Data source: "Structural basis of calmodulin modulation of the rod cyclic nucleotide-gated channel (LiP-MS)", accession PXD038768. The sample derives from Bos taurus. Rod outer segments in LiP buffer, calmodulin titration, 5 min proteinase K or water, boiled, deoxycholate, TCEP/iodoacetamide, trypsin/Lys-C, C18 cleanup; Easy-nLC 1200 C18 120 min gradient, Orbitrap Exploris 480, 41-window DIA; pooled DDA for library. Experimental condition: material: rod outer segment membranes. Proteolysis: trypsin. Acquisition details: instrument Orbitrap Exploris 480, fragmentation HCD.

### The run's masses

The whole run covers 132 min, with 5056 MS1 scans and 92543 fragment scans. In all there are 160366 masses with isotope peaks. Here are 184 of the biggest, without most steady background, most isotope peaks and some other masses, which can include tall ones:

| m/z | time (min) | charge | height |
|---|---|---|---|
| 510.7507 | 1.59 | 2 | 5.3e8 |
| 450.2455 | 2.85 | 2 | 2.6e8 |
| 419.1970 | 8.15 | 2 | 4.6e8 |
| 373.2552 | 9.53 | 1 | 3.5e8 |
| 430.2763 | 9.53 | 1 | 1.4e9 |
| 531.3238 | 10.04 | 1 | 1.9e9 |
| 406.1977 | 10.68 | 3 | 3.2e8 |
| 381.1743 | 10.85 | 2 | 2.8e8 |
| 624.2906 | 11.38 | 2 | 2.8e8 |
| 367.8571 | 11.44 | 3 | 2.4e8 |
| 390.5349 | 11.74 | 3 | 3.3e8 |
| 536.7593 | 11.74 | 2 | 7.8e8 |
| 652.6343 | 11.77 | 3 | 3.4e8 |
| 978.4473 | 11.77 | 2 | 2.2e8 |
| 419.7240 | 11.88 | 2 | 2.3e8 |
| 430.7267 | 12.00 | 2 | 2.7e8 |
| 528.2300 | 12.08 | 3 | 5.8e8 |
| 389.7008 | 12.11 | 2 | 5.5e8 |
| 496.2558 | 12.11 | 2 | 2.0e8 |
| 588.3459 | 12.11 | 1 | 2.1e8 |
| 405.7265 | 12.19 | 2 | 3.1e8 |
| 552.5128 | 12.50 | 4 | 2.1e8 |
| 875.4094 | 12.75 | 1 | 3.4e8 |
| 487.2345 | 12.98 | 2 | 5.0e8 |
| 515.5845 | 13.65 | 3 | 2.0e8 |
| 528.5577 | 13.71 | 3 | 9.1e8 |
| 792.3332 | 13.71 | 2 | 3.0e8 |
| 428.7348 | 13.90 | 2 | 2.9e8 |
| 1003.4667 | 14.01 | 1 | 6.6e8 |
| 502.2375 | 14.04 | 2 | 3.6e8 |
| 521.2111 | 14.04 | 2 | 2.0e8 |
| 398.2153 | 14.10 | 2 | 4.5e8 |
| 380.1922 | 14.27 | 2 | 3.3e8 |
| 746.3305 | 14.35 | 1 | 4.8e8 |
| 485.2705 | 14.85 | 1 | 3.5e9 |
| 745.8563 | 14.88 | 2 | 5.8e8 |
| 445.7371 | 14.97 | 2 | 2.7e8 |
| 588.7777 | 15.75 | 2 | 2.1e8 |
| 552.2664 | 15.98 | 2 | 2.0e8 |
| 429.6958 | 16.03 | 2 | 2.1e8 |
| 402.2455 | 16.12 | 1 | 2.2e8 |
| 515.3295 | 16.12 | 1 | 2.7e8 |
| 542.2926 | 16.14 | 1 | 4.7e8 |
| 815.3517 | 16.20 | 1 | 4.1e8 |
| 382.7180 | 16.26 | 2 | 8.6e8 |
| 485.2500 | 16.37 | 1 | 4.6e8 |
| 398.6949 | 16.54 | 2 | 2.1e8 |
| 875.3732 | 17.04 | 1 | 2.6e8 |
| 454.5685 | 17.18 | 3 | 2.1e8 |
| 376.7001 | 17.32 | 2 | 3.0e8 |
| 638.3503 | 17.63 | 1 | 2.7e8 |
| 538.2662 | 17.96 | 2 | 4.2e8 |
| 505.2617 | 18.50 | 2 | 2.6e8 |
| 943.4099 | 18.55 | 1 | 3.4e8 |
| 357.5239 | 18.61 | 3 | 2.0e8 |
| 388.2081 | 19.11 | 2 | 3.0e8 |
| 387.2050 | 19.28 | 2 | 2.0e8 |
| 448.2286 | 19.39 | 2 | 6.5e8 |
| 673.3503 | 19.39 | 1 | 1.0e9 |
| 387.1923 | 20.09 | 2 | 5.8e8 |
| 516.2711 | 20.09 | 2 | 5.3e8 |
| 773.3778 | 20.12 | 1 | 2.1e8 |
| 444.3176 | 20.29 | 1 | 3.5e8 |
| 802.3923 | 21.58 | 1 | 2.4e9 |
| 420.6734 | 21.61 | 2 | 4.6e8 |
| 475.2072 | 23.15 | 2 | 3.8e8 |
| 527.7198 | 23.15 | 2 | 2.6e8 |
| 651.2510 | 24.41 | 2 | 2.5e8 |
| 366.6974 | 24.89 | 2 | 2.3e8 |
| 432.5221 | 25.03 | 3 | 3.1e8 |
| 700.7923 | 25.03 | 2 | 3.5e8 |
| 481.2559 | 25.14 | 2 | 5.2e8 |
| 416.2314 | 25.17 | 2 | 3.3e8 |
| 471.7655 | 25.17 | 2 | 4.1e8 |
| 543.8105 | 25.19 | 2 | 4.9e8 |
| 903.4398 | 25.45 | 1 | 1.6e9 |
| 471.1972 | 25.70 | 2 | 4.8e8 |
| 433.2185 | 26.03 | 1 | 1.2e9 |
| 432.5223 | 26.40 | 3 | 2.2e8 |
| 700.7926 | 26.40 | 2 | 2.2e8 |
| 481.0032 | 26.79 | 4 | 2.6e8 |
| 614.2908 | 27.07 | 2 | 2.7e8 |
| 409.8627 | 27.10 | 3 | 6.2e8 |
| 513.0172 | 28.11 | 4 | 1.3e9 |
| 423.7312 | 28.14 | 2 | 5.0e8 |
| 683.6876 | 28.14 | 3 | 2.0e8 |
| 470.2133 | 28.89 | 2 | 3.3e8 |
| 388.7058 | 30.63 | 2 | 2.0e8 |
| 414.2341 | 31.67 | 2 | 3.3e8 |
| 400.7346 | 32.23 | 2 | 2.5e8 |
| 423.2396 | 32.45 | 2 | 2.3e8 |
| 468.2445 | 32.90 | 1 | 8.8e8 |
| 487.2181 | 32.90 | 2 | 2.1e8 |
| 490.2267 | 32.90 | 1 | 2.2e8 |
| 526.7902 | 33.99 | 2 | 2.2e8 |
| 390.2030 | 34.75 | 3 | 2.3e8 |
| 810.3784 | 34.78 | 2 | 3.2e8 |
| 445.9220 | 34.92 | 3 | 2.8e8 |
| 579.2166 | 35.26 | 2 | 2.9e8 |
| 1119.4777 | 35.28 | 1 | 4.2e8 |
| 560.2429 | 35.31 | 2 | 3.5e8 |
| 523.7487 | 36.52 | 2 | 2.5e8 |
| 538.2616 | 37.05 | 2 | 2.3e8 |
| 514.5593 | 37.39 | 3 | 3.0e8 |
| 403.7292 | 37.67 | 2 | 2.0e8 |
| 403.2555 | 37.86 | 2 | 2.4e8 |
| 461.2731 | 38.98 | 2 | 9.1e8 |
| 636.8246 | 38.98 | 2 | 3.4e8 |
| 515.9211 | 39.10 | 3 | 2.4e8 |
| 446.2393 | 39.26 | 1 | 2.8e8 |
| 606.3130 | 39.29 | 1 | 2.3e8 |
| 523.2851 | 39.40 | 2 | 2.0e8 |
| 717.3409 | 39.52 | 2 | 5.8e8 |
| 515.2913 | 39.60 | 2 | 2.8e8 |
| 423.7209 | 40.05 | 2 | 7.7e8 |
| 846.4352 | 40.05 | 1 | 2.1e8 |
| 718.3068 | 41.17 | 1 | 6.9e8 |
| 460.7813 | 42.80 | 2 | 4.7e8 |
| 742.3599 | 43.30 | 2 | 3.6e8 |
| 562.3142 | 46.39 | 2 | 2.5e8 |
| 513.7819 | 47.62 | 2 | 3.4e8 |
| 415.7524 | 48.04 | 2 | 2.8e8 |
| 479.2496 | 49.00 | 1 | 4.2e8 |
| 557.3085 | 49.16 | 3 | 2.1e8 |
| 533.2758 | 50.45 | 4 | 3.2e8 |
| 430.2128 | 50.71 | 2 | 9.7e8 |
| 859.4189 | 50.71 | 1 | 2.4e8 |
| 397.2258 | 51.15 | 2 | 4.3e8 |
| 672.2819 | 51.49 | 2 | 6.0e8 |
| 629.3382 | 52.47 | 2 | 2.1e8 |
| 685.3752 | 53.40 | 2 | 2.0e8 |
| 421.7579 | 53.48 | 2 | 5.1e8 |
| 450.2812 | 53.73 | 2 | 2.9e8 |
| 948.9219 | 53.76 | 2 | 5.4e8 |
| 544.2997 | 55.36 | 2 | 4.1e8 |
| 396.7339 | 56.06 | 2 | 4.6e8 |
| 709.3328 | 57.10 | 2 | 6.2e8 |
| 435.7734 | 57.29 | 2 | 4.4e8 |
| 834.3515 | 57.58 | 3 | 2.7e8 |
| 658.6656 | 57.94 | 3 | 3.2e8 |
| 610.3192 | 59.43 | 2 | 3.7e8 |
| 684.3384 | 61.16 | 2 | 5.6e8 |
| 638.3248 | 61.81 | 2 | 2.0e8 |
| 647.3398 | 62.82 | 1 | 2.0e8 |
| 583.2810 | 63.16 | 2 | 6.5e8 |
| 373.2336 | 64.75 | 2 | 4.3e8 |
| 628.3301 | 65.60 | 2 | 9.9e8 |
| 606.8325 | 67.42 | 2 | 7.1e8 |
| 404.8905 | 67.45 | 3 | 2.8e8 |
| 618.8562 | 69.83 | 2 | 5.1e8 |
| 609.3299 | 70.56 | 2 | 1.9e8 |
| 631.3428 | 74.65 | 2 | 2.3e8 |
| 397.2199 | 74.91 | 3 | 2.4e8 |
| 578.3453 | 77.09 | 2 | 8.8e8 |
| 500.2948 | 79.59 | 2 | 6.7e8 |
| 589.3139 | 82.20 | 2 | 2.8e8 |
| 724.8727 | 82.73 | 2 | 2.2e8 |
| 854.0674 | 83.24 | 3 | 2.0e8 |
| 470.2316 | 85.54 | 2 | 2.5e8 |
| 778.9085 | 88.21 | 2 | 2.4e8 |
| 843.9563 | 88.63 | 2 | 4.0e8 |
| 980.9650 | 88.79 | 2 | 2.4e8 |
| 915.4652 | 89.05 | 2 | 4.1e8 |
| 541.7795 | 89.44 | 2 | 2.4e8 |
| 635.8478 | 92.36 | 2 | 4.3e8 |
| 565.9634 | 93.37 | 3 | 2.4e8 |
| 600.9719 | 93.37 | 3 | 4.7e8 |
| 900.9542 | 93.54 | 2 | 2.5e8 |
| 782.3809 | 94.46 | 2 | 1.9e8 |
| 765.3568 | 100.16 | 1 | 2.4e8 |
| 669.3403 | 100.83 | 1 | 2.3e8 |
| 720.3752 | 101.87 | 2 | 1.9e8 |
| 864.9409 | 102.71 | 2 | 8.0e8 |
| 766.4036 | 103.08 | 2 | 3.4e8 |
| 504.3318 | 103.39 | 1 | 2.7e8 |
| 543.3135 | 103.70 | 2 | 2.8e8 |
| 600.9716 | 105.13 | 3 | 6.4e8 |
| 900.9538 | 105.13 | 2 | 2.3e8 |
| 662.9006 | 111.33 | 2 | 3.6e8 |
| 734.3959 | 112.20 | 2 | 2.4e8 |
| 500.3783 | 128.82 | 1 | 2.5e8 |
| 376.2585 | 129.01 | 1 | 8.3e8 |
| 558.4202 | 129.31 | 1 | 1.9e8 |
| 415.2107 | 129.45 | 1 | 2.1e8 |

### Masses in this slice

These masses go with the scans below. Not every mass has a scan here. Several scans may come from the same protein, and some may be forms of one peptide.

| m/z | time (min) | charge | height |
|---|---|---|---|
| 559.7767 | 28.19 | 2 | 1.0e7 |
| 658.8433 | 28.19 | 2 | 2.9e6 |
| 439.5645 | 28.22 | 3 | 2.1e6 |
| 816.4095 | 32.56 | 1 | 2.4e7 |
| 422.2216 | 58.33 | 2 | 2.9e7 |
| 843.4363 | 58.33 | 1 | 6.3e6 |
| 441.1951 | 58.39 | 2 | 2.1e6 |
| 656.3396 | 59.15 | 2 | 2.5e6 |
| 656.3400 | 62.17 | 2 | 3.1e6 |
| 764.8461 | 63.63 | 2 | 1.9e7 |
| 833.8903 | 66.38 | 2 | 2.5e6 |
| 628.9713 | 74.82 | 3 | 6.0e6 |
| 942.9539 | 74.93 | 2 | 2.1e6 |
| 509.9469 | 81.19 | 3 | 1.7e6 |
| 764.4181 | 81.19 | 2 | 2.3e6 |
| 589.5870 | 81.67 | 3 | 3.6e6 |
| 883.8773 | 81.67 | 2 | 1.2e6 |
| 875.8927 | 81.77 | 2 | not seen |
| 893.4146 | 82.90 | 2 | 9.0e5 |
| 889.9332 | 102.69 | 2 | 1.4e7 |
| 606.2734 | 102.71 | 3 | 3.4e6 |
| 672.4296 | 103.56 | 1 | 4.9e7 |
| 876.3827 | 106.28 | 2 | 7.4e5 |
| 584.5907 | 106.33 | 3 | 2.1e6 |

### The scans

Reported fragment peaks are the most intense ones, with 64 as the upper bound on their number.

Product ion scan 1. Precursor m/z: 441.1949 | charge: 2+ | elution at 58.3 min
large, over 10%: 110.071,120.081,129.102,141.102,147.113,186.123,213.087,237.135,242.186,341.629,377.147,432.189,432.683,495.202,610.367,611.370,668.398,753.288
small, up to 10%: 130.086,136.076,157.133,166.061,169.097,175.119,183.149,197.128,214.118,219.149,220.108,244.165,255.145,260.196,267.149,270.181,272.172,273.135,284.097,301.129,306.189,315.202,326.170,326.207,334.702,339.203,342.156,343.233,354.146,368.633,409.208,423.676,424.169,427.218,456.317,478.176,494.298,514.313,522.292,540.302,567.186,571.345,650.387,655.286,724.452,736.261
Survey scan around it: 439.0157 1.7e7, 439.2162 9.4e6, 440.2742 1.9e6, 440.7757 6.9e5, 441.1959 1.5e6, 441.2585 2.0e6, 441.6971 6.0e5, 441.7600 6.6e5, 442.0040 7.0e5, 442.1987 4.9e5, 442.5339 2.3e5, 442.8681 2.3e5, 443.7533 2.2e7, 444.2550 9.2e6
Candidate sequences: none found

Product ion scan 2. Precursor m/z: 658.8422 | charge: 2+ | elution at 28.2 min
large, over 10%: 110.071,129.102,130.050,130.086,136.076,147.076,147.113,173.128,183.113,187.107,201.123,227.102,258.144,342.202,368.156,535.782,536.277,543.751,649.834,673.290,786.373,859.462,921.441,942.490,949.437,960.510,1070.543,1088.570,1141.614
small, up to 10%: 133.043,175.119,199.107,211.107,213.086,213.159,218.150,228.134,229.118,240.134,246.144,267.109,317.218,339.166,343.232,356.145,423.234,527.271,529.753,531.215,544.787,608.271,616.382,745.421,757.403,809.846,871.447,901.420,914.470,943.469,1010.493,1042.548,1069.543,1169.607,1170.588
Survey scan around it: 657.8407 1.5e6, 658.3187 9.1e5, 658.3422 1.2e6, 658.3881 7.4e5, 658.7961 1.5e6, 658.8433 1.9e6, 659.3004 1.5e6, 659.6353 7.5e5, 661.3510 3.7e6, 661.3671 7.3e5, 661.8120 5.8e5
Candidate sequences:
1) EVQTNELRAEK, 99%
From: Protein 4.1 (EPB41L2, A0A3Q1LWK1)
Annotated peaks: 129.10 y1-H2O, 201.12 a2, 960.51 y8, 147.11 y1, 1088.57 y9, 536.28 y9-NH3^2, 859.46 y7, 258.14 y2-H2O, 130.09 y1-NH3, 649.83 precursor-H2O^2, 535.78 y9-H2O^2, 229.12 b2, 211.11 b2-H2O, 544.79 y9^2, 339.17 b3-H2O, 616.38 y5, 745.42 y6

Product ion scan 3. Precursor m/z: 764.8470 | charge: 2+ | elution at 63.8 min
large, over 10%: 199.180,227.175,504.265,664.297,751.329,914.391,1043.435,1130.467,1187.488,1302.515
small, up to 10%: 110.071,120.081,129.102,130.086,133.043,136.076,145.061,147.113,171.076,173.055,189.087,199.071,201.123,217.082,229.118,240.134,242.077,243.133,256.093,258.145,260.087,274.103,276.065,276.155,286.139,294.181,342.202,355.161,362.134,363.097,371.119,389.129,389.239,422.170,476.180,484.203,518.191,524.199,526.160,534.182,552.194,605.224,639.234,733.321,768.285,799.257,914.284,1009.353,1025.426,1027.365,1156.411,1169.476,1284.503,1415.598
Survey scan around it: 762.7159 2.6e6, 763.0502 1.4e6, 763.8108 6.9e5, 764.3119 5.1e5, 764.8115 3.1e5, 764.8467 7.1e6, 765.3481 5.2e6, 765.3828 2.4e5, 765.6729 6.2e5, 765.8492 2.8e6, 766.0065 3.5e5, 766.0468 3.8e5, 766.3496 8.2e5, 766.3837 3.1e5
Candidate sequences:
1) LLDGSEYSC(+57.02)DLEK, 99%
From: Protein 4.1 (EPB41L2, A0A3Q1LWK1)
Annotated peaks: 199.18 a2, 1302.52 y11, 914.39 y7, 751.33 y6, 1187.49 y10, 227.18 b2, 1043.44 y8, 664.30 y5, 1130.47 y9, 504.27 y4, 147.11 y1, 129.10 y1-H2O, 389.24 y3, 1284.50 y11-H2O, 342.20 b3, 229.12 internal LD, 1415.60 y12, 276.16 y2, 363.10 internal SC(+57.02)D, 136.08 imm(Y), 526.16 internal YSC(+57.02)D, 242.08 internal DGS-H2O, 1025.43 b9, 258.15 y2-H2O, 130.09 y1-NH3, 286.14 internal LDG, 201.12 internal LD-CO, 260.09 internal DGS, 199.07 internal SE-H2O, 476.18 internal SC(+57.02)DL, 276.07 internal C(+57.02)D, 389.13 internal DGSE, 1169.48 y10-H2O, 217.08 internal SE, 173.06 internal DG, 518.19 internal C(+57.02)DLE, 243.13 internal LE, 256.09 internal GSE-H2O, 189.09 internal SE-CO, 145.06 internal GS, 733.32 y6-H2O, 274.10 internal GSE, 133.04 imm(C(cam))

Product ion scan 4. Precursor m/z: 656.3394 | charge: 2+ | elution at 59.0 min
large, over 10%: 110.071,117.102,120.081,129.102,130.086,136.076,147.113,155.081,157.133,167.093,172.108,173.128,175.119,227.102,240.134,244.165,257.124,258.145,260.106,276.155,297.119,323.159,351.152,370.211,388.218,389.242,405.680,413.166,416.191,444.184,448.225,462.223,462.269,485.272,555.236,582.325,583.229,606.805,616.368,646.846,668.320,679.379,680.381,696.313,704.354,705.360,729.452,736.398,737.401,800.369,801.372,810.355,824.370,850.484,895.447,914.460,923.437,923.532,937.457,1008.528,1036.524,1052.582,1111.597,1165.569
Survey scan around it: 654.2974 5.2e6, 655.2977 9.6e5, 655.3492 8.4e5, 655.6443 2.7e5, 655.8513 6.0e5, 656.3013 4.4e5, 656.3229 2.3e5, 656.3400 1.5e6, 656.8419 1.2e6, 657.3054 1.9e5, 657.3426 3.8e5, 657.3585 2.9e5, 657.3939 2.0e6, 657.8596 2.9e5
Candidate sequences:
1) VC(+57.02)EH(+57.02)LNLLEK, 75%
From: Protein 4.1 (EPB41L2, A0A3Q1LWK1), if the peptide is right
Annotated peaks: 129.10 y1-H2O, 923.44 b7, 147.11 y1, 810.36 b6, 258.15 y2-H2O, 130.09 y1-NH3, 606.81 y9^2, 1036.52 b8, 276.16 y2, 895.45 a7, 110.07 imm(H), 1165.57 b9, 583.23 b4, 696.31 b5, 405.68 b6^2, 1052.58 y8, 389.24 y3, 729.45 y6, 1008.53 a8, 462.27 y7^2, 668.32 a5, 260.11 b2, 555.24 a4, 462.22 b7^2, 616.37 y5, 923.53 y7

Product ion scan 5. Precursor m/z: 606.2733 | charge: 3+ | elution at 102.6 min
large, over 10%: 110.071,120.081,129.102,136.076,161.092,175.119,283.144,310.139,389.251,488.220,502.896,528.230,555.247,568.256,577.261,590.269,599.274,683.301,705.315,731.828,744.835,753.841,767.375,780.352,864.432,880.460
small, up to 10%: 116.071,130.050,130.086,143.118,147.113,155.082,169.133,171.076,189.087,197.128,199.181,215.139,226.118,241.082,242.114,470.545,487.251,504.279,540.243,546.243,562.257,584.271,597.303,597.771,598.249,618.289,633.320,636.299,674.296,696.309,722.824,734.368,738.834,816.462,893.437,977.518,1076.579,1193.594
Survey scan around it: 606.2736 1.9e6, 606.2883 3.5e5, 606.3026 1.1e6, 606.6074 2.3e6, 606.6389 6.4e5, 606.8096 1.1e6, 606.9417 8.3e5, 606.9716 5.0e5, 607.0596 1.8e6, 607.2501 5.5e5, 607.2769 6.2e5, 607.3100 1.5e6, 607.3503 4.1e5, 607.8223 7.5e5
Candidate sequences:
1) FYPPDPSQLTEDITR plus a calcium ion in place of two protons (+37.947 Da), site not determined, 90%
From: Protein 4.1 (EPB41L2, A0A3Q1LWK1)
Annotated peaks: 136.08 imm(Y), 120.08 imm(F), 283.14 a2, 753.84 y13^2, 502.90 y13^3, 705.32 y12^2, 175.12 y1, 389.25 y3, 744.84 y13-H2O^2, 470.55 y12^3, 504.28 y4, 734.37 y6, 696.31 y12-H2O^2, 487.25 y4-NH3, 633.32 y5

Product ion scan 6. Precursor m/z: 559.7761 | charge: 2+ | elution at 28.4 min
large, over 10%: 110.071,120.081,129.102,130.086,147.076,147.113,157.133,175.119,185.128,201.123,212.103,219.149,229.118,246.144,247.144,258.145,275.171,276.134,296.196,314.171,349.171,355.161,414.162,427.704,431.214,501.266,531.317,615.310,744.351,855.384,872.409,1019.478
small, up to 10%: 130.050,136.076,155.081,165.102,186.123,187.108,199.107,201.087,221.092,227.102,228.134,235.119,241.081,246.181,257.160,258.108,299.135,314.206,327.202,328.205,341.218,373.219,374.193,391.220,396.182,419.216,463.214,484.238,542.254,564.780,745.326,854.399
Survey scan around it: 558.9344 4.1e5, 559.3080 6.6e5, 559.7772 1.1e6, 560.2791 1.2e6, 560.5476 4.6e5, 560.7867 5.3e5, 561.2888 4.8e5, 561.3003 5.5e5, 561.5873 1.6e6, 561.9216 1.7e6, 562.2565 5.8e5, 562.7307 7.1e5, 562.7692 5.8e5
Candidate sequences:
1) VFQENPEQK, 99%
From: Protein 4.1 (EPB41L2, A0A3Q1LWK1)
Annotated peaks: 120.08 imm(F), 219.15 a2, 501.27 y4, 129.10 y1-H2O, 855.38 y7-NH3, 744.35 y6, 872.41 y7, 147.11 y1, 615.31 y5, 275.17 y2, 258.15 y2-NH3, 247.14 b2, 212.10 internal NP, 1019.48 y8, 427.70 y7-H2O^2, 355.16 internal PEQ, 130.09 y1-NH3, 276.13 internal FQ, 227.10 internal PE, 854.40 y7-H2O, 257.16 y2-H2O, 258.11 internal QE, 199.11 internal PE-CO, 484.24 y4-NH3

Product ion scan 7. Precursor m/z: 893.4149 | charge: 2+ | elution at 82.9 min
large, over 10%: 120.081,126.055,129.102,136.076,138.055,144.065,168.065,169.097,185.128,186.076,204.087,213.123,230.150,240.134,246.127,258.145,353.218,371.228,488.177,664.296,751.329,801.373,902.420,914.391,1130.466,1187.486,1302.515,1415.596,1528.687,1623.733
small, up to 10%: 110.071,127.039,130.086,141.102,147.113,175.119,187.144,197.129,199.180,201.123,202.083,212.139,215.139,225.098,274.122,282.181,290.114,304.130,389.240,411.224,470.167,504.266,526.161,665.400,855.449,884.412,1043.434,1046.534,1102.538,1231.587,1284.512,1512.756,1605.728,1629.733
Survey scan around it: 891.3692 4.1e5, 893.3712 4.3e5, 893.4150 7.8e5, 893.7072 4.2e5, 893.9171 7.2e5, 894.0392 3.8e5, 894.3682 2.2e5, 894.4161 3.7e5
Compared with scan 3, the neutral mass is about 257.14 Da heavier. Recurring here: scan 3's y5, y6, y7, y8, y9, y10, y11 and y12.
Candidate sequences:
1) (+57.02)-VTLLDGSEYSC(+57.02)DLEK, 80%
From: Protein 4.1 (EPB41L2, A0A3Q1LWK1), if the peptide is right
Annotated peaks: 129.10 a1, 240.13 b2-H2O, 353.22 b3-H2O, 1302.52 y11, 1187.49 y10, 258.15 b2, 1415.60 y12, 751.33 y6, 1528.69 y13, 230.15 a2, 914.39 y7, 136.08 imm(Y), 371.23 b3, 664.30 y5, 1130.47 y9, 1629.73 y14, 147.11 y1, 1043.43 y8, 215.14 internal TL, 504.27 y4, 1284.51 y11-H2O, 389.24 y3, 187.14 internal TL-CO, 197.13 internal TL-H2O, 884.41 precursor-H2O^2, 130.09 y1-NH3, 526.16 internal YSC(+57.02)D

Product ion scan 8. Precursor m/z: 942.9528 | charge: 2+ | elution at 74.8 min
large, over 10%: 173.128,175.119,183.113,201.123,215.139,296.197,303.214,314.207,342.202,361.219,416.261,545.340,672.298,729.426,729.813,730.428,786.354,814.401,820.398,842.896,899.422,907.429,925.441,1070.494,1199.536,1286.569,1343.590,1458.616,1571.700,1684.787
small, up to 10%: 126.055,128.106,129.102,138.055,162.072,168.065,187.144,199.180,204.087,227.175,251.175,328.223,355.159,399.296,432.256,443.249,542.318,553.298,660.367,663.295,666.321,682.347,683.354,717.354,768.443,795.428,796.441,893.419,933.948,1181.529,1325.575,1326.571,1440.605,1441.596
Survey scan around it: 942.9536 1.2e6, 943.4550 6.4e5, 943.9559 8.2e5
Candidate sequences:
1) VTLLDGSEYSC(+57.02)DLEKR, 99%
From: Protein 4.1 (EPB41L2, A0A3Q1LWK1)
Annotated peaks: 1458.62 y12, 296.20 b3-H2O, 1343.59 y11, 1070.49 y8, 907.43 y7, 1571.70 y13, 1199.54 y9, 201.12 b2, 1286.57 y10, 183.11 b2-H2O, 786.35 y13^2, 842.90 y14^2, 175.12 y1, 545.34 y4, 303.21 y2, 672.30 y11^2, 729.81 y12^2, 314.21 b3, 215.14 internal TL, 173.13 a2, 820.40 y6, 342.20 internal LLD, 1684.79 y14, 187.14 internal TL-CO, 1441.60 y12-NH3, 199.18 internal LL-CO, 1440.61 y12-H2O, 893.42 y15^2, 443.25 internal TLLD, 432.26 y3, 660.37 y5, 227.18 internal LL, 1326.57 y11-NH3, 542.32 b5, 1325.58 y11-H2O, 328.22 internal TLL, 933.95 precursor-H2O^2, 1181.53 y9-H2O, 663.30 y11-H2O^2

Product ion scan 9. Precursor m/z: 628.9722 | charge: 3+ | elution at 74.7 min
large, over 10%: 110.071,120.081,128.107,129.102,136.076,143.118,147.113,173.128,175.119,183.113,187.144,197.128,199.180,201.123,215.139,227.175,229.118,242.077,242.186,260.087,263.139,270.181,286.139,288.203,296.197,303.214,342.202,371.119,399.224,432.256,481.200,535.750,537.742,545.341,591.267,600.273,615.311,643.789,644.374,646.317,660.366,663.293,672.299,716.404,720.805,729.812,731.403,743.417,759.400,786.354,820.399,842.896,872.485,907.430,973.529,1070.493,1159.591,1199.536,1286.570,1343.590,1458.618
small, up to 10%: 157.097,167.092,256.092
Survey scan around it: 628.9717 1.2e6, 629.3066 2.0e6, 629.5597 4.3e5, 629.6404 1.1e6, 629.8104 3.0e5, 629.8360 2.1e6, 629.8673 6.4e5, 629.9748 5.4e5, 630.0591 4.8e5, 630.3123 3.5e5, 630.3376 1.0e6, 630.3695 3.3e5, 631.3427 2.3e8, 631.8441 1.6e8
Same neutral mass as scan 8, at another charge and at about the same time. Recurring here: that scan's y9, y10, y11, y11^2, y12, y12^2, y13^2 and y14^2.
Candidate sequences:
1) VTLLDGSEYSC(+57.02)DLEKR, 99%
From: Protein 4.1 (EPB41L2, A0A3Q1LWK1)
Annotated peaks: 907.43 y7, 1070.49 y8, 729.81 y12^2, 187.14 internal TL-CO, 173.13 a2, 201.12 b2, 175.12 y1, 786.35 y13^2, 672.30 y11^2, 183.11 b2-H2O, 199.18 internal LL-CO, 296.20 b3-H2O, 1458.62 y12, 136.08 imm(Y), 820.40 y6, 215.14 internal TL, 1343.59 y11, 303.21 y2, 1199.54 y9, 545.34 y4, 535.75 y8^2, 227.18 internal LL, 660.37 y5, 399.22 internal LLDG, 229.12 internal LD, 1286.57 y10, 842.90 y14^2, 242.08 internal DGS-H2O, 720.81 y12-H2O^2, 342.20 internal LLD, 643.79 y10^2, 600.27 y9^2, 432.26 y3, 286.14 internal LDG, 663.29 y11-H2O^2, 591.27 y9-H2O^2, 260.09 internal DGS, 197.13 internal TL-H2O

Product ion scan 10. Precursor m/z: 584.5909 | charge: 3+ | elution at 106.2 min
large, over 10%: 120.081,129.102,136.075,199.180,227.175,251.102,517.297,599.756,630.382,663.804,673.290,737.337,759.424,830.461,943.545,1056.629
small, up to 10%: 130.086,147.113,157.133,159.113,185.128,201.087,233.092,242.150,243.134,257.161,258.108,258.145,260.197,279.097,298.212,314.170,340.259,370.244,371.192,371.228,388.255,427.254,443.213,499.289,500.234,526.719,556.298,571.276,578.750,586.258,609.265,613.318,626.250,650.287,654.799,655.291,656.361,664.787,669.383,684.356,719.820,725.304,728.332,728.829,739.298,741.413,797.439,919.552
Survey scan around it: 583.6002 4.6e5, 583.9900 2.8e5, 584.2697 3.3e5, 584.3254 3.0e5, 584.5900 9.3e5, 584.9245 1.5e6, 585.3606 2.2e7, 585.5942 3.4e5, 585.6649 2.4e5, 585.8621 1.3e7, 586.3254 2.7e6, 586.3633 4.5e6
Candidate sequences: not identified

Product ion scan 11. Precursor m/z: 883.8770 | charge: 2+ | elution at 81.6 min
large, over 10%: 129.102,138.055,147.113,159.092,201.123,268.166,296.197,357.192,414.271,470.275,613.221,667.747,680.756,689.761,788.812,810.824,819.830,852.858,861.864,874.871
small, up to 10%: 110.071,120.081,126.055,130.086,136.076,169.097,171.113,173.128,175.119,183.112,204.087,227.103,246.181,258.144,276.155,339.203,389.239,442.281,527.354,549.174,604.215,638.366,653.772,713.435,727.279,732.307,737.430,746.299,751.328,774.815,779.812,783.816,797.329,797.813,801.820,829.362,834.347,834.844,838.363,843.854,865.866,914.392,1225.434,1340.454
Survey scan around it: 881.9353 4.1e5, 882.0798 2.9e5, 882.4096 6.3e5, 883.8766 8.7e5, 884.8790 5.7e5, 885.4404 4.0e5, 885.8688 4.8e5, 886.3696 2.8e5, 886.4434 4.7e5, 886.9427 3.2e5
Relative to scan 8, this peptide measures about 118.15 Da lighter. Shared peaks include scan 8's b2. Shifted by that mass, divided by the ion's charge: scan 8's y11 to 1225.43 (y10 here), y11^2 to 613.22 (y10^2 here), y12 to 1340.45 (y11 here), y13^2 to 727.28 (y12^2 here), y14^2 to 783.82 (y13^2 here).
Candidate sequences:
1) VTLLDGSEYSC(+57.02)DLEK + a calcium ion in place of two protons (+37.947 Da) (site open), 90%
From: Protein 4.1 (EPB41L2, A0A3Q1LWK1)
Annotated peaks: 874.87 precursor-H2O^2, 613.22 y10^2, 129.10 y1-H2O, 296.20 b3-H2O, 147.11 y1, 201.12 b2, 258.14 y2-H2O, 130.09 y1-NH3, 604.22 y10-H2O^2, 136.08 imm(Y), 774.82 y13-H2O^2, 183.11 b2-H2O, 276.16 y2, 389.24 y3, 173.13 a2, 834.84 y14^2 M+1, 1340.45 y11, 783.82 y13^2, 1225.43 y10, 751.33 y6, 914.39 y7, 834.35 y14^2, 727.28 y12^2

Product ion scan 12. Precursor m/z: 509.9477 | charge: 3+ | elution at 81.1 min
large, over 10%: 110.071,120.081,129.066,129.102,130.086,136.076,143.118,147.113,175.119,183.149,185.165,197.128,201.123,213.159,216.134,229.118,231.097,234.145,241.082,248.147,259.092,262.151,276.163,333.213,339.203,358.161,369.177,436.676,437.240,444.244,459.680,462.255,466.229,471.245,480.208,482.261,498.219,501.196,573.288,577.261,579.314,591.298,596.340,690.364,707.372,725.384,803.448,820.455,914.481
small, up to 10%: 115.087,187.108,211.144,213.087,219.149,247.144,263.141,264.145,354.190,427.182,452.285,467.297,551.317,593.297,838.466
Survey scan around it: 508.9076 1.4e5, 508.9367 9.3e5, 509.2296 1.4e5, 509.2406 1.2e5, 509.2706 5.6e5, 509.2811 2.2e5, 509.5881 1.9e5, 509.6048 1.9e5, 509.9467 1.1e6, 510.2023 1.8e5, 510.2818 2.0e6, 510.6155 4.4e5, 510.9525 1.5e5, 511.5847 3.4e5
Candidate sequences:
1) EEKPLQLVEEVSK, 99%
From: Protein 4.1 (EPB41L2, A0A3Q1LWK1)
Annotated peaks: 591.30 y5, 690.36 y6, 129.10 y1-H2O, 234.15 y2, 579.31 b5-H2O, 803.45 y7, 333.21 y3, 358.16 internal VEE, 707.37 b6-H2O, 147.11 y1, 259.09 b2, 229.12 internal VE, 466.23 b4-H2O, 462.26 y4, 573.29 y5-H2O, 339.20 internal PLQ, 820.46 b7-H2O, 216.13 y2-H2O, 185.17 internal LV-CO, 369.18 b3-H2O, 725.38 b6, 201.12 internal VE-CO, 231.10 a2, 130.09 y1-NH3, 183.15 internal PL-CO, 241.08 b2-H2O, 444.24 y4-H2O, 471.25 internal LVEE, 213.16 internal LV, 914.48 y8-NH3, 467.30 internal KPLQ, 211.14 internal PL, 187.11 internal VS, 838.47 b7, 452.29 internal PLQL, 354.19 b6-H2O^2

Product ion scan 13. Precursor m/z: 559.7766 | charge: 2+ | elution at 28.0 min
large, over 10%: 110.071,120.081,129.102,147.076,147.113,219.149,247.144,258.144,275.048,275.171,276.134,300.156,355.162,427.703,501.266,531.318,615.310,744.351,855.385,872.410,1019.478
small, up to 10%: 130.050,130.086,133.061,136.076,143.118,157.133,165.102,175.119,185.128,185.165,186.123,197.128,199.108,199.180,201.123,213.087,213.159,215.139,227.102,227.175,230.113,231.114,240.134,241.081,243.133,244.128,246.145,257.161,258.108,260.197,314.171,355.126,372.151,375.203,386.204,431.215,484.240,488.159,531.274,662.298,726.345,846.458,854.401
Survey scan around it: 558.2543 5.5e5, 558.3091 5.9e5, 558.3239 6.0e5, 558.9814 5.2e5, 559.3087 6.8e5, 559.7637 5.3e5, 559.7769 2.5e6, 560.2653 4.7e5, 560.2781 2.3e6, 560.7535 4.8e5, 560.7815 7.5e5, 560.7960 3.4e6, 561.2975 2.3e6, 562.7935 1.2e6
The same precursor as scan 6 and at about the same time. Shared peaks include that scan's b2, y1, y2, y4, y5, y6, y7 and y8.
Candidate sequences:
1) VFQENPEQK, 99%
From: Protein 4.1 (EPB41L2, A0A3Q1LWK1)
Annotated peaks: 120.08 imm(F), 219.15 a2, 501.27 y4, 855.39 y7-NH3, 129.10 y1-H2O, 744.35 y6, 872.41 y7, 615.31 y5, 147.11 y1, 275.17 y2, 276.13 internal FQ, 1019.48 y8, 427.70 y7-H2O^2, 247.14 b2, 355.16 internal PEQ, 258.14 y2-NH3, 130.09 y1-NH3, 227.10 internal PE, 854.40 y7-H2O, 257.16 y2-H2O, 258.11 internal QE, 199.11 internal PE-CO, 726.35 y6-H2O, 484.24 y4-NH3, 230.11 internal QE-CO, 372.15 internal QEN, 375.20 b3, 386.20 y3-H2O

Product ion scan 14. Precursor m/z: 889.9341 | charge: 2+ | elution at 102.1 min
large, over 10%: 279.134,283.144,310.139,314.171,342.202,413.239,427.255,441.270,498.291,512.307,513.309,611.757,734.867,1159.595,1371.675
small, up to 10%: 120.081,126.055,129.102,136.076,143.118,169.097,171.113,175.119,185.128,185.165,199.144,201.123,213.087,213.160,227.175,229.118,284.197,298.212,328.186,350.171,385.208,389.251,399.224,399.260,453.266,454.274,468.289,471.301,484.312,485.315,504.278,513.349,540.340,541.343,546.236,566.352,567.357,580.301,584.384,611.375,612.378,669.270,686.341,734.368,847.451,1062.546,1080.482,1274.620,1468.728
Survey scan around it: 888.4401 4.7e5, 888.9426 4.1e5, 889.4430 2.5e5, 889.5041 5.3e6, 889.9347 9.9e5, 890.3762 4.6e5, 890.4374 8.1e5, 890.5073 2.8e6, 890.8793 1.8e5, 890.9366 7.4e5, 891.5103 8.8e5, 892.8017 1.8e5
Compared with scan 5, the neutral mass is about 37.94 Da lighter. Shared peaks include scan 5's y1, y3, y4 and y6. Moved by the same mass, divided by the ion's charge: that scan's y12^2 to 686.34, y13^2 to 734.87.
Candidate sequences:
1) FYPPDPSQLTEDITR, 99%
From: Protein 4.1 (EPB41L2, A0A3Q1LWK1)
Annotated peaks: 734.87 y13^2, 1159.60 y10, 310.14 internal PPD, 1371.68 y12, 283.14 a2, 136.08 imm(Y), 580.30 y10^2, 686.34 y12^2, 120.08 imm(F), 389.25 y3, 734.37 y6, 1274.62 y11, 1468.73 y13, 175.12 y1, 847.45 y7, 1062.55 y9, 504.28 y4

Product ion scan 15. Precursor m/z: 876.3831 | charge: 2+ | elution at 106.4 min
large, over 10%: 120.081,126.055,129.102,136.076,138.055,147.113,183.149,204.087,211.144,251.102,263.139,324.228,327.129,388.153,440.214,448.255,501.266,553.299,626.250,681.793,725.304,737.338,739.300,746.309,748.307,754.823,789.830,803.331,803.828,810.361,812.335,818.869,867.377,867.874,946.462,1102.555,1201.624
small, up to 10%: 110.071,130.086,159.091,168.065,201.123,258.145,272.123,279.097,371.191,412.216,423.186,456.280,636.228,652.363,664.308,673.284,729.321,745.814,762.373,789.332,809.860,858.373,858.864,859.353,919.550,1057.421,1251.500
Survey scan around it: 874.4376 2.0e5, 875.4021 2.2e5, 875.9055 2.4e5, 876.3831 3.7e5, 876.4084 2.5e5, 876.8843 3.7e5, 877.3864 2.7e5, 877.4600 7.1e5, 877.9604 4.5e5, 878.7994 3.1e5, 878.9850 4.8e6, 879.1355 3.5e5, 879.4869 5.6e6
Candidate sequences:
1) DYFGLVFQENPEQK + a calcium ion in place of two protons (+37.947 Da) (site open), 40%
From: Protein 4.1 (EPB41L2, A0A3Q1LWK1), if the peptide is right
Annotated peaks: 867.87 precursor-NH3^2, 818.87 y13^2, 867.38 precursor-H2O^2, 120.08 imm(F), 136.08 imm(Y), 810.36 y13-NH3^2, 129.10 y1-H2O, 251.10 a2, 501.27 y4, 737.34 y12^2, 147.11 y1, 258.15 y2-NH3, 1251.50 b10, 809.86 y13-H2O^2, 1057.42 y8, 279.10 b2, 130.09 y1-NH3

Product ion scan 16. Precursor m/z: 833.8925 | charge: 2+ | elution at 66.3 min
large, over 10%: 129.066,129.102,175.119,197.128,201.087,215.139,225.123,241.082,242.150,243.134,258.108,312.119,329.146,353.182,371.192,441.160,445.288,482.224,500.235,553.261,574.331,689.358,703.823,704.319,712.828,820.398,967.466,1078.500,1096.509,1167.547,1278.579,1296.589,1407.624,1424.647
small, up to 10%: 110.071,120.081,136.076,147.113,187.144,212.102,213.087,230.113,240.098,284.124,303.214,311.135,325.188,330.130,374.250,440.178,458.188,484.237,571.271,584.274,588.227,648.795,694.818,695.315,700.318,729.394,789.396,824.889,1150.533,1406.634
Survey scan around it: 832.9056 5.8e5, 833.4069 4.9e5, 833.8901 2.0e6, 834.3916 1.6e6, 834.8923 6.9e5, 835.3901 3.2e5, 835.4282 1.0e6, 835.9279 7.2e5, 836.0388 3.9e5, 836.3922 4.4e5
Candidate sequences:
1) EIQEAEFMDEAAKR, 99%
From: Protein 4.1 (EPB41L2, A0A3Q1LWK1)
Annotated peaks: 1167.55 y10, 967.47 y8, 1096.51 y9, 215.14 a2, 1296.59 y11, 820.40 y7, 353.18 b3-H2O, 258.11 internal QE, 574.33 y5, 704.32 y12-NH3^2, 689.36 y6, 175.12 y1, 703.82 y12-H2O^2, 1424.65 y12, 371.19 b3, 225.12 b2-H2O, 482.22 b4-H2O, 445.29 y4, 329.15 internal QEA, 1407.62 y12-NH3, 201.09 internal EA, 312.12 internal EAE-H2O, 1278.58 y11-H2O, 500.24 b4, 712.83 y12^2, 243.13 b2, 242.15 internal IQ, 1078.50 y9-H2O, 553.26 b5-H2O, 824.89 precursor-H2O^2, 230.11 internal QE-CO, 374.25 y3, 240.10 internal QE-H2O, 120.08 imm(F), 303.21 y2, 458.19 internal QEAE, 571.27 b5, 484.24 y8^2, 311.14 internal QEA-H2O, 330.13 internal EAE, 584.27 y10^2, 700.32 b6, 1406.63 y12-H2O, 648.80 y11^2

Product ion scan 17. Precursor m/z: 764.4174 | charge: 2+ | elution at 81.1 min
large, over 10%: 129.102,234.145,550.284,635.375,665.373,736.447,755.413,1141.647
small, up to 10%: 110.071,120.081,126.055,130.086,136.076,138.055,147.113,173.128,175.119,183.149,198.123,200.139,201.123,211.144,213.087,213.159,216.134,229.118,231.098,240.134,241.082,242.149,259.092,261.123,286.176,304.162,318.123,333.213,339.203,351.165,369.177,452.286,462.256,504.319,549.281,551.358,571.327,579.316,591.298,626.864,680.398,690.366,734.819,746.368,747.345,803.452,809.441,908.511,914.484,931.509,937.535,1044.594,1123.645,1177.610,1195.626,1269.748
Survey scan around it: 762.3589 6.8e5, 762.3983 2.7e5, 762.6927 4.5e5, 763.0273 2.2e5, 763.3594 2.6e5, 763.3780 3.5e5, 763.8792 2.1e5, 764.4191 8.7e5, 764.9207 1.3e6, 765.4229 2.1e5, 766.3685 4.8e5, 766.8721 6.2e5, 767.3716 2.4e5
Same neutral mass as scan 12, at another charge and at about the same time. Shared peaks include that scan's b2, y1, y2, y3, y4, y5, y6 and y7.
Candidate sequences:
1) EEKPLQLVEEVSK, 99%
From: Protein 4.1 (EPB41L2, A0A3Q1LWK1)
Annotated peaks: 129.10 y1-H2O, 1141.65 y10, 755.41 precursor-H2O^2, 234.15 y2, 635.38 y11^2, 803.45 y7, 690.37 y6, 147.11 y1, 339.20 internal PLQ, 931.51 y8, 591.30 y5, 452.29 internal PLQL, 1044.59 y9, 259.09 b2, 130.09 y1-NH3, 551.36 internal PLQLV, 462.26 y4, 231.10 a2, 571.33 y10^2, 680.40 internal PLQLVE, 333.21 y3, 216.13 y2-H2O, 1195.63 b10, 369.18 b3-H2O, 626.86 y11-NH3^2, 241.08 b2-H2O, 1177.61 b10-H2O, 937.54 b8, 579.32 b5-H2O, 1123.65 y10-H2O, 914.48 y8-NH3, 1269.75 y11

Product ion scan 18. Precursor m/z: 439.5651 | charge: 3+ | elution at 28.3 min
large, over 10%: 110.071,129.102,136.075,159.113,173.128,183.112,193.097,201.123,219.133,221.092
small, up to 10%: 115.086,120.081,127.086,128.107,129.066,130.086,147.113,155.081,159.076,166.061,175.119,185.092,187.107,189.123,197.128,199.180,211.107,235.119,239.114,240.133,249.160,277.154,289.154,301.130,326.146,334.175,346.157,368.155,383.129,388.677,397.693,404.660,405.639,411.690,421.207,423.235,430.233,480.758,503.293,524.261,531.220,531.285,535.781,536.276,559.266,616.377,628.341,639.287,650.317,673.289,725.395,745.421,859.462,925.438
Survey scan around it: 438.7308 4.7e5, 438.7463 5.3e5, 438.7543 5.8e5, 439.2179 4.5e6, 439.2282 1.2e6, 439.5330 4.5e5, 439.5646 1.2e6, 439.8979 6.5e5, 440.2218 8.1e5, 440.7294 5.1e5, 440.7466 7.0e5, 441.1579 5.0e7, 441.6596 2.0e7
Same neutral mass as scan 2, at another charge and at about the same time. The peaks in common include that scan's y1, y5, y6 and y7.
Candidate sequences:
1) EVQTNELRAEK, 90%
From: Protein 4.1 (EPB41L2, A0A3Q1LWK1)
Annotated peaks: 201.12 a2, 129.10 y1-H2O, 147.11 y1, 130.09 y1-NH3, 536.28 y9-NH3^2, 480.76 y8^2, 859.46 y7, 535.78 y9-H2O^2, 616.38 y5, 745.42 y6, 430.23 y7^2, 211.11 b2-H2O, 503.29 y4

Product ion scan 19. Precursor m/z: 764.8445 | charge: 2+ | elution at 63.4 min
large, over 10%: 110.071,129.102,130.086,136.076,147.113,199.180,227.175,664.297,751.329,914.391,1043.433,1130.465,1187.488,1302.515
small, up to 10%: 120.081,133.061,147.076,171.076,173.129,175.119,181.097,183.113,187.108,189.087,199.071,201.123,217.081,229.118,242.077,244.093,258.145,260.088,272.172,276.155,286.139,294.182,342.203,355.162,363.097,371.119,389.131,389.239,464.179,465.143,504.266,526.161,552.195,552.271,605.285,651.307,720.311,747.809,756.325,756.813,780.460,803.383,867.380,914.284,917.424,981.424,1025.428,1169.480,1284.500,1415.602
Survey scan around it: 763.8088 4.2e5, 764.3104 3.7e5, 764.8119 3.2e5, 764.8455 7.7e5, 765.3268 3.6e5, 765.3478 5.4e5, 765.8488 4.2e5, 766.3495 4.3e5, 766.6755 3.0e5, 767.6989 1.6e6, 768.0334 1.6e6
Same precursor as scan 3 and at about the same time. The peaks in common include that scan's y5, y6, y7, y8, y9, y10, y11 and y12.
Candidate sequences:
1) LLDGSEYSC(+57.02)DLEK, 99%
From: Protein 4.1 (EPB41L2, A0A3Q1LWK1)
Annotated peaks: 199.18 a2, 1302.52 y11, 914.39 y7, 751.33 y6, 1187.49 y10, 129.10 y1-H2O, 227.18 b2, 147.11 y1, 1130.47 y9, 1043.43 y8, 664.30 y5, 136.08 imm(Y), 130.09 y1-NH3, 1284.50 y11-H2O, 389.24 y3, 363.10 internal SC(+57.02)D, 229.12 internal LD, 258.15 y2-H2O, 199.07 internal SE-H2O, 504.27 y4, 1415.60 y12, 201.12 internal LD-CO, 276.16 y2, 286.14 internal LDG, 217.08 internal SE, 342.20 b3, 756.33 precursor-NH3^2, 260.09 internal DGS, 526.16 internal YSC(+57.02)D, 189.09 internal SE-CO, 242.08 internal DGS-H2O, 1025.43 b9, 389.13 internal DGSE, 1169.48 y10-H2O

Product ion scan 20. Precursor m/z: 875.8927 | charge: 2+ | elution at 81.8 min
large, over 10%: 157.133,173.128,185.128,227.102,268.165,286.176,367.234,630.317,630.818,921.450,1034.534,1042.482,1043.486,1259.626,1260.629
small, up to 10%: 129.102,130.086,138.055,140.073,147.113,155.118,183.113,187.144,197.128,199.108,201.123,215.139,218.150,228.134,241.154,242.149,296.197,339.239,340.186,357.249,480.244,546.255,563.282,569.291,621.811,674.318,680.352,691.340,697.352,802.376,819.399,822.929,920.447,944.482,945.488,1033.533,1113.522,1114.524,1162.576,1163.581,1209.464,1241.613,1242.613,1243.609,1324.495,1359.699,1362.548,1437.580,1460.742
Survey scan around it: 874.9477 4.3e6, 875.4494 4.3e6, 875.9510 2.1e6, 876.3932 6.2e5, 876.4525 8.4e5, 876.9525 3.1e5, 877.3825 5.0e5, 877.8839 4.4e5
Candidate sequences:
1) VTLLDGSEYSC(+57.02)DLEK + a sodium ion in place of a proton (+21.982 Da) (site open), 40%
From: Protein 4.1 (EPB41L2, A0A3Q1LWK1), if the peptide is right
Annotated peaks: 173.13 a2, 129.10 y1-H2O, 147.11 y1, 201.12 b2, 1324.50 y11, 296.20 b3-H2O, 183.11 b2-H2O, 1437.58 y12, 130.09 y1-NH3, 1362.55 b12, 1209.46 y10

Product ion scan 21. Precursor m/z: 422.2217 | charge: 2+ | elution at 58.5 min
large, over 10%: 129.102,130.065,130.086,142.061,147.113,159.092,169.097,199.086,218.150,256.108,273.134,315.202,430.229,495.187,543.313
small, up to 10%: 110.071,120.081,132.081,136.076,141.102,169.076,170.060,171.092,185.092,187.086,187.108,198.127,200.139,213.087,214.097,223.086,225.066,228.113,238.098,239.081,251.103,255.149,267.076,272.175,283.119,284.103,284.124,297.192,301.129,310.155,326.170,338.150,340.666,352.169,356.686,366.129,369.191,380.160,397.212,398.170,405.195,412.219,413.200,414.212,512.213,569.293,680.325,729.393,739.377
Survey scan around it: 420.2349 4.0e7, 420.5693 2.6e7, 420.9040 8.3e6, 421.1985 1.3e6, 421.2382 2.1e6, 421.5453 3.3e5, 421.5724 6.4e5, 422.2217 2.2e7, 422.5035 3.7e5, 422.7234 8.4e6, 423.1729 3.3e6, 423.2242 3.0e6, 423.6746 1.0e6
Candidate sequences:
1) NWLDPAK, 99%
From: Protein 4.1 (EPB41L2, A0A3Q1LWK1)
Annotated peaks: 315.20 y3, 273.13 a2, 543.31 y5, 147.11 y1, 159.09 imm(W), 430.23 y4, 129.10 y1-H2O, 218.15 y2, 130.09 y1-NH3, 169.10 internal PA, 284.10 b2-NH3, 301.13 b2, 356.69 y6-NH3^2, 141.10 internal PA-CO, 512.21 b4-NH3, 729.39 y6, 297.19 y3-H2O, 284.12 internal DPA, 283.12 b2-H2O, 412.22 y4-H2O, 414.21 b3, 200.14 y2-H2O, 326.17 internal LDP, 213.09 internal DP, 413.20 y4-NH3, 185.09 internal DP-CO

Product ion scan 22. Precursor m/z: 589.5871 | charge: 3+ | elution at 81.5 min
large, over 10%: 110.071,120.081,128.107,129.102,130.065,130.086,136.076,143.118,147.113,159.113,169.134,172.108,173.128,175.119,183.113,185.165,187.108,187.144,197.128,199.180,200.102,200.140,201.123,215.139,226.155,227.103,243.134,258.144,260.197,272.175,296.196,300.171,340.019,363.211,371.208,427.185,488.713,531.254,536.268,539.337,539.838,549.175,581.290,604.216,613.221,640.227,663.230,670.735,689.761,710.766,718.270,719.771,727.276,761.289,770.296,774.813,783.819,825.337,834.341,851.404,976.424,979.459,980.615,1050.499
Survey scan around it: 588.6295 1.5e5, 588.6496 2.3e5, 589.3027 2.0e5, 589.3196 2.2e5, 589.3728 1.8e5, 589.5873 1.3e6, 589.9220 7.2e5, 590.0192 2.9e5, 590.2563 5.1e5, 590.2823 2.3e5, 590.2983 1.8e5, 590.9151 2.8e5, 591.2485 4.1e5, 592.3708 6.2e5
Candidate sequences:
1) VTLLDGSEYSC(+57.02)DLEK, carrying a calcium ion in place of two protons (+37.947 Da) at an undetermined site, 40%
From: Protein 4.1 (EPB41L2, A0A3Q1LWK1), if the peptide is right
Annotated peaks: 173.13 a2, 129.10 y1-H2O, 147.11 y1, 201.12 b2, 136.08 imm(Y), 783.82 y13^2, 834.34 y14^2, 130.09 y1-NH3, 613.22 y10^2, 825.34 y14-H2O^2, 727.28 y12^2, 718.27 y12-H2O^2, 604.22 y10-H2O^2, 774.81 y13-H2O^2, 670.74 y11^2, 183.11 b2-H2O, 258.14 y2-H2O, 296.20 b3-H2O

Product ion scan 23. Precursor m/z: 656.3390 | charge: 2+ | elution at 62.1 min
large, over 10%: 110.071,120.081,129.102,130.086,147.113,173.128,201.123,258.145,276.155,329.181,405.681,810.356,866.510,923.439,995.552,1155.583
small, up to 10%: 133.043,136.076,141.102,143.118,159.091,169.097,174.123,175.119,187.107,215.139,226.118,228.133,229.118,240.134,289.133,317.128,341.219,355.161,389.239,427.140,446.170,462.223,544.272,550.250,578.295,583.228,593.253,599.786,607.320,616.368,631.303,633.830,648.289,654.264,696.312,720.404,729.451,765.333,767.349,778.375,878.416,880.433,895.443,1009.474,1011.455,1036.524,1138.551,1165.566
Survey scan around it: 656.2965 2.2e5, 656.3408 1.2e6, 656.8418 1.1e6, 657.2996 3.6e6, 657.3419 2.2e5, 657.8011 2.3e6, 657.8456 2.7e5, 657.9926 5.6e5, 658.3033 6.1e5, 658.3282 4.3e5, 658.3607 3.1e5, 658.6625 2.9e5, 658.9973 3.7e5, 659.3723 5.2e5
Candidate sequences:
1) (+57.02)-VC(+57.02)EHLNLLEK, 80%
From: Protein 4.1 (EPB41L2, A0A3Q1LWK1), if the peptide is right
Annotated peaks: 129.10 a1, 147.11 y1, 1155.58 y9, 923.44 b7, 810.36 b6, 130.09 y1-NH3, 258.15 y2-H2O, 866.51 y7, 995.55 y8, 110.07 imm(H), 276.16 y2, 405.68 b6^2, 583.23 b4, 729.45 y6, 578.30 y9^2, 616.37 y5, 289.13 a2, 317.13 b2, 696.31 b5, 1036.52 b8, 462.22 b7^2, 133.04 imm(C(cam)), 446.17 b3, 389.24 y3, 1165.57 b9, 895.44 a7, 1138.55 y9-NH3, 228.13 internal LN, 341.22 internal LNL, 427.14 internal C(+57.02)EH

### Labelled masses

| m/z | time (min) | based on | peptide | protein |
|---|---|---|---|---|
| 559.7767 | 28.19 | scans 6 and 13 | VFQENPEQK | EPB41L2 |
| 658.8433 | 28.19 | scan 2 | EVQTNELRAEK | EPB41L2 |
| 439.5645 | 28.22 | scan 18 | EVQTNELRAEK | EPB41L2 |
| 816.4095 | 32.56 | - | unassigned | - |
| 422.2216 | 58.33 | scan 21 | NWLDPAK | EPB41L2 |
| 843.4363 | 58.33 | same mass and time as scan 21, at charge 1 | NWLDPAK | EPB41L2 |
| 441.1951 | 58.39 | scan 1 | unassigned | - |
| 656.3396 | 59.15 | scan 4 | VC(+57.02)EH(+57.02)LNLLEK (uncertain) | EPB41L2, if the peptide is right |
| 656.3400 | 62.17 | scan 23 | (+57.02)-VC(+57.02)EHLNLLEK (uncertain) | EPB41L2, if the peptide is right |
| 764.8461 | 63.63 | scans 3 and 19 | LLDGSEYSC(+57.02)DLEK | EPB41L2 |
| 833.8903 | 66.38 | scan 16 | EIQEAEFMDEAAKR | EPB41L2 |
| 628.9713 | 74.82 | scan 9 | VTLLDGSEYSC(+57.02)DLEKR | EPB41L2 |
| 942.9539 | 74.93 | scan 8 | VTLLDGSEYSC(+57.02)DLEKR | EPB41L2 |
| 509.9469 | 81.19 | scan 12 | EEKPLQLVEEVSK | EPB41L2 |
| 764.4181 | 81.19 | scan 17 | EEKPLQLVEEVSK | EPB41L2 |
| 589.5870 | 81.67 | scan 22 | VTLLDGSEYSC(+57.02)DLEK and a calcium ion in place of two protons (+37.947 Da), position not fixed by the fragments (only a guess) | EPB41L2, if the peptide is right |
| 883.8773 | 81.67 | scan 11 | VTLLDGSEYSC(+57.02)DLEK with a calcium ion in place of two protons (+37.947 Da) (unlocalised) | EPB41L2 |
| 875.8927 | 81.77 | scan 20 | VTLLDGSEYSC(+57.02)DLEK with a sodium ion in place of a proton (+21.982 Da); the site is not settled (only a guess) | EPB41L2, if the peptide is right |
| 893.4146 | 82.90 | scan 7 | (+57.02)-VTLLDGSEYSC(+57.02)DLEK (uncertain) | EPB41L2, if the peptide is right |
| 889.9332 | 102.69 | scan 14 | FYPPDPSQLTEDITR | EPB41L2 |
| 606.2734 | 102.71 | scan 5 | FYPPDPSQLTEDITR with a calcium ion in place of two protons (+37.947 Da) (unlocalised) | EPB41L2 |
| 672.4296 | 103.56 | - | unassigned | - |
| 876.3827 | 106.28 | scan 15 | DYFGLVFQENPEQK with a calcium ion in place of two protons (+37.947 Da); the site is not settled (only a guess) | EPB41L2, if the peptide is right |
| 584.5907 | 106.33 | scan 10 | unassigned | - |

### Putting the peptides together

- Scans 2, 3, 5, 6, 8, 9, 11, 12, 13, 14, 16, 17, 18, 19 and 21: 9 peptides of Protein 4.1 (EPB41L2, A0A3Q1LWK1). These scans cover residues 146-158, 167-180, 184-194, 210-225, 250-265 and 284-298 of its 1046 residues. Scans 4, 7, 15, 20, 22 and 23 may belong here too.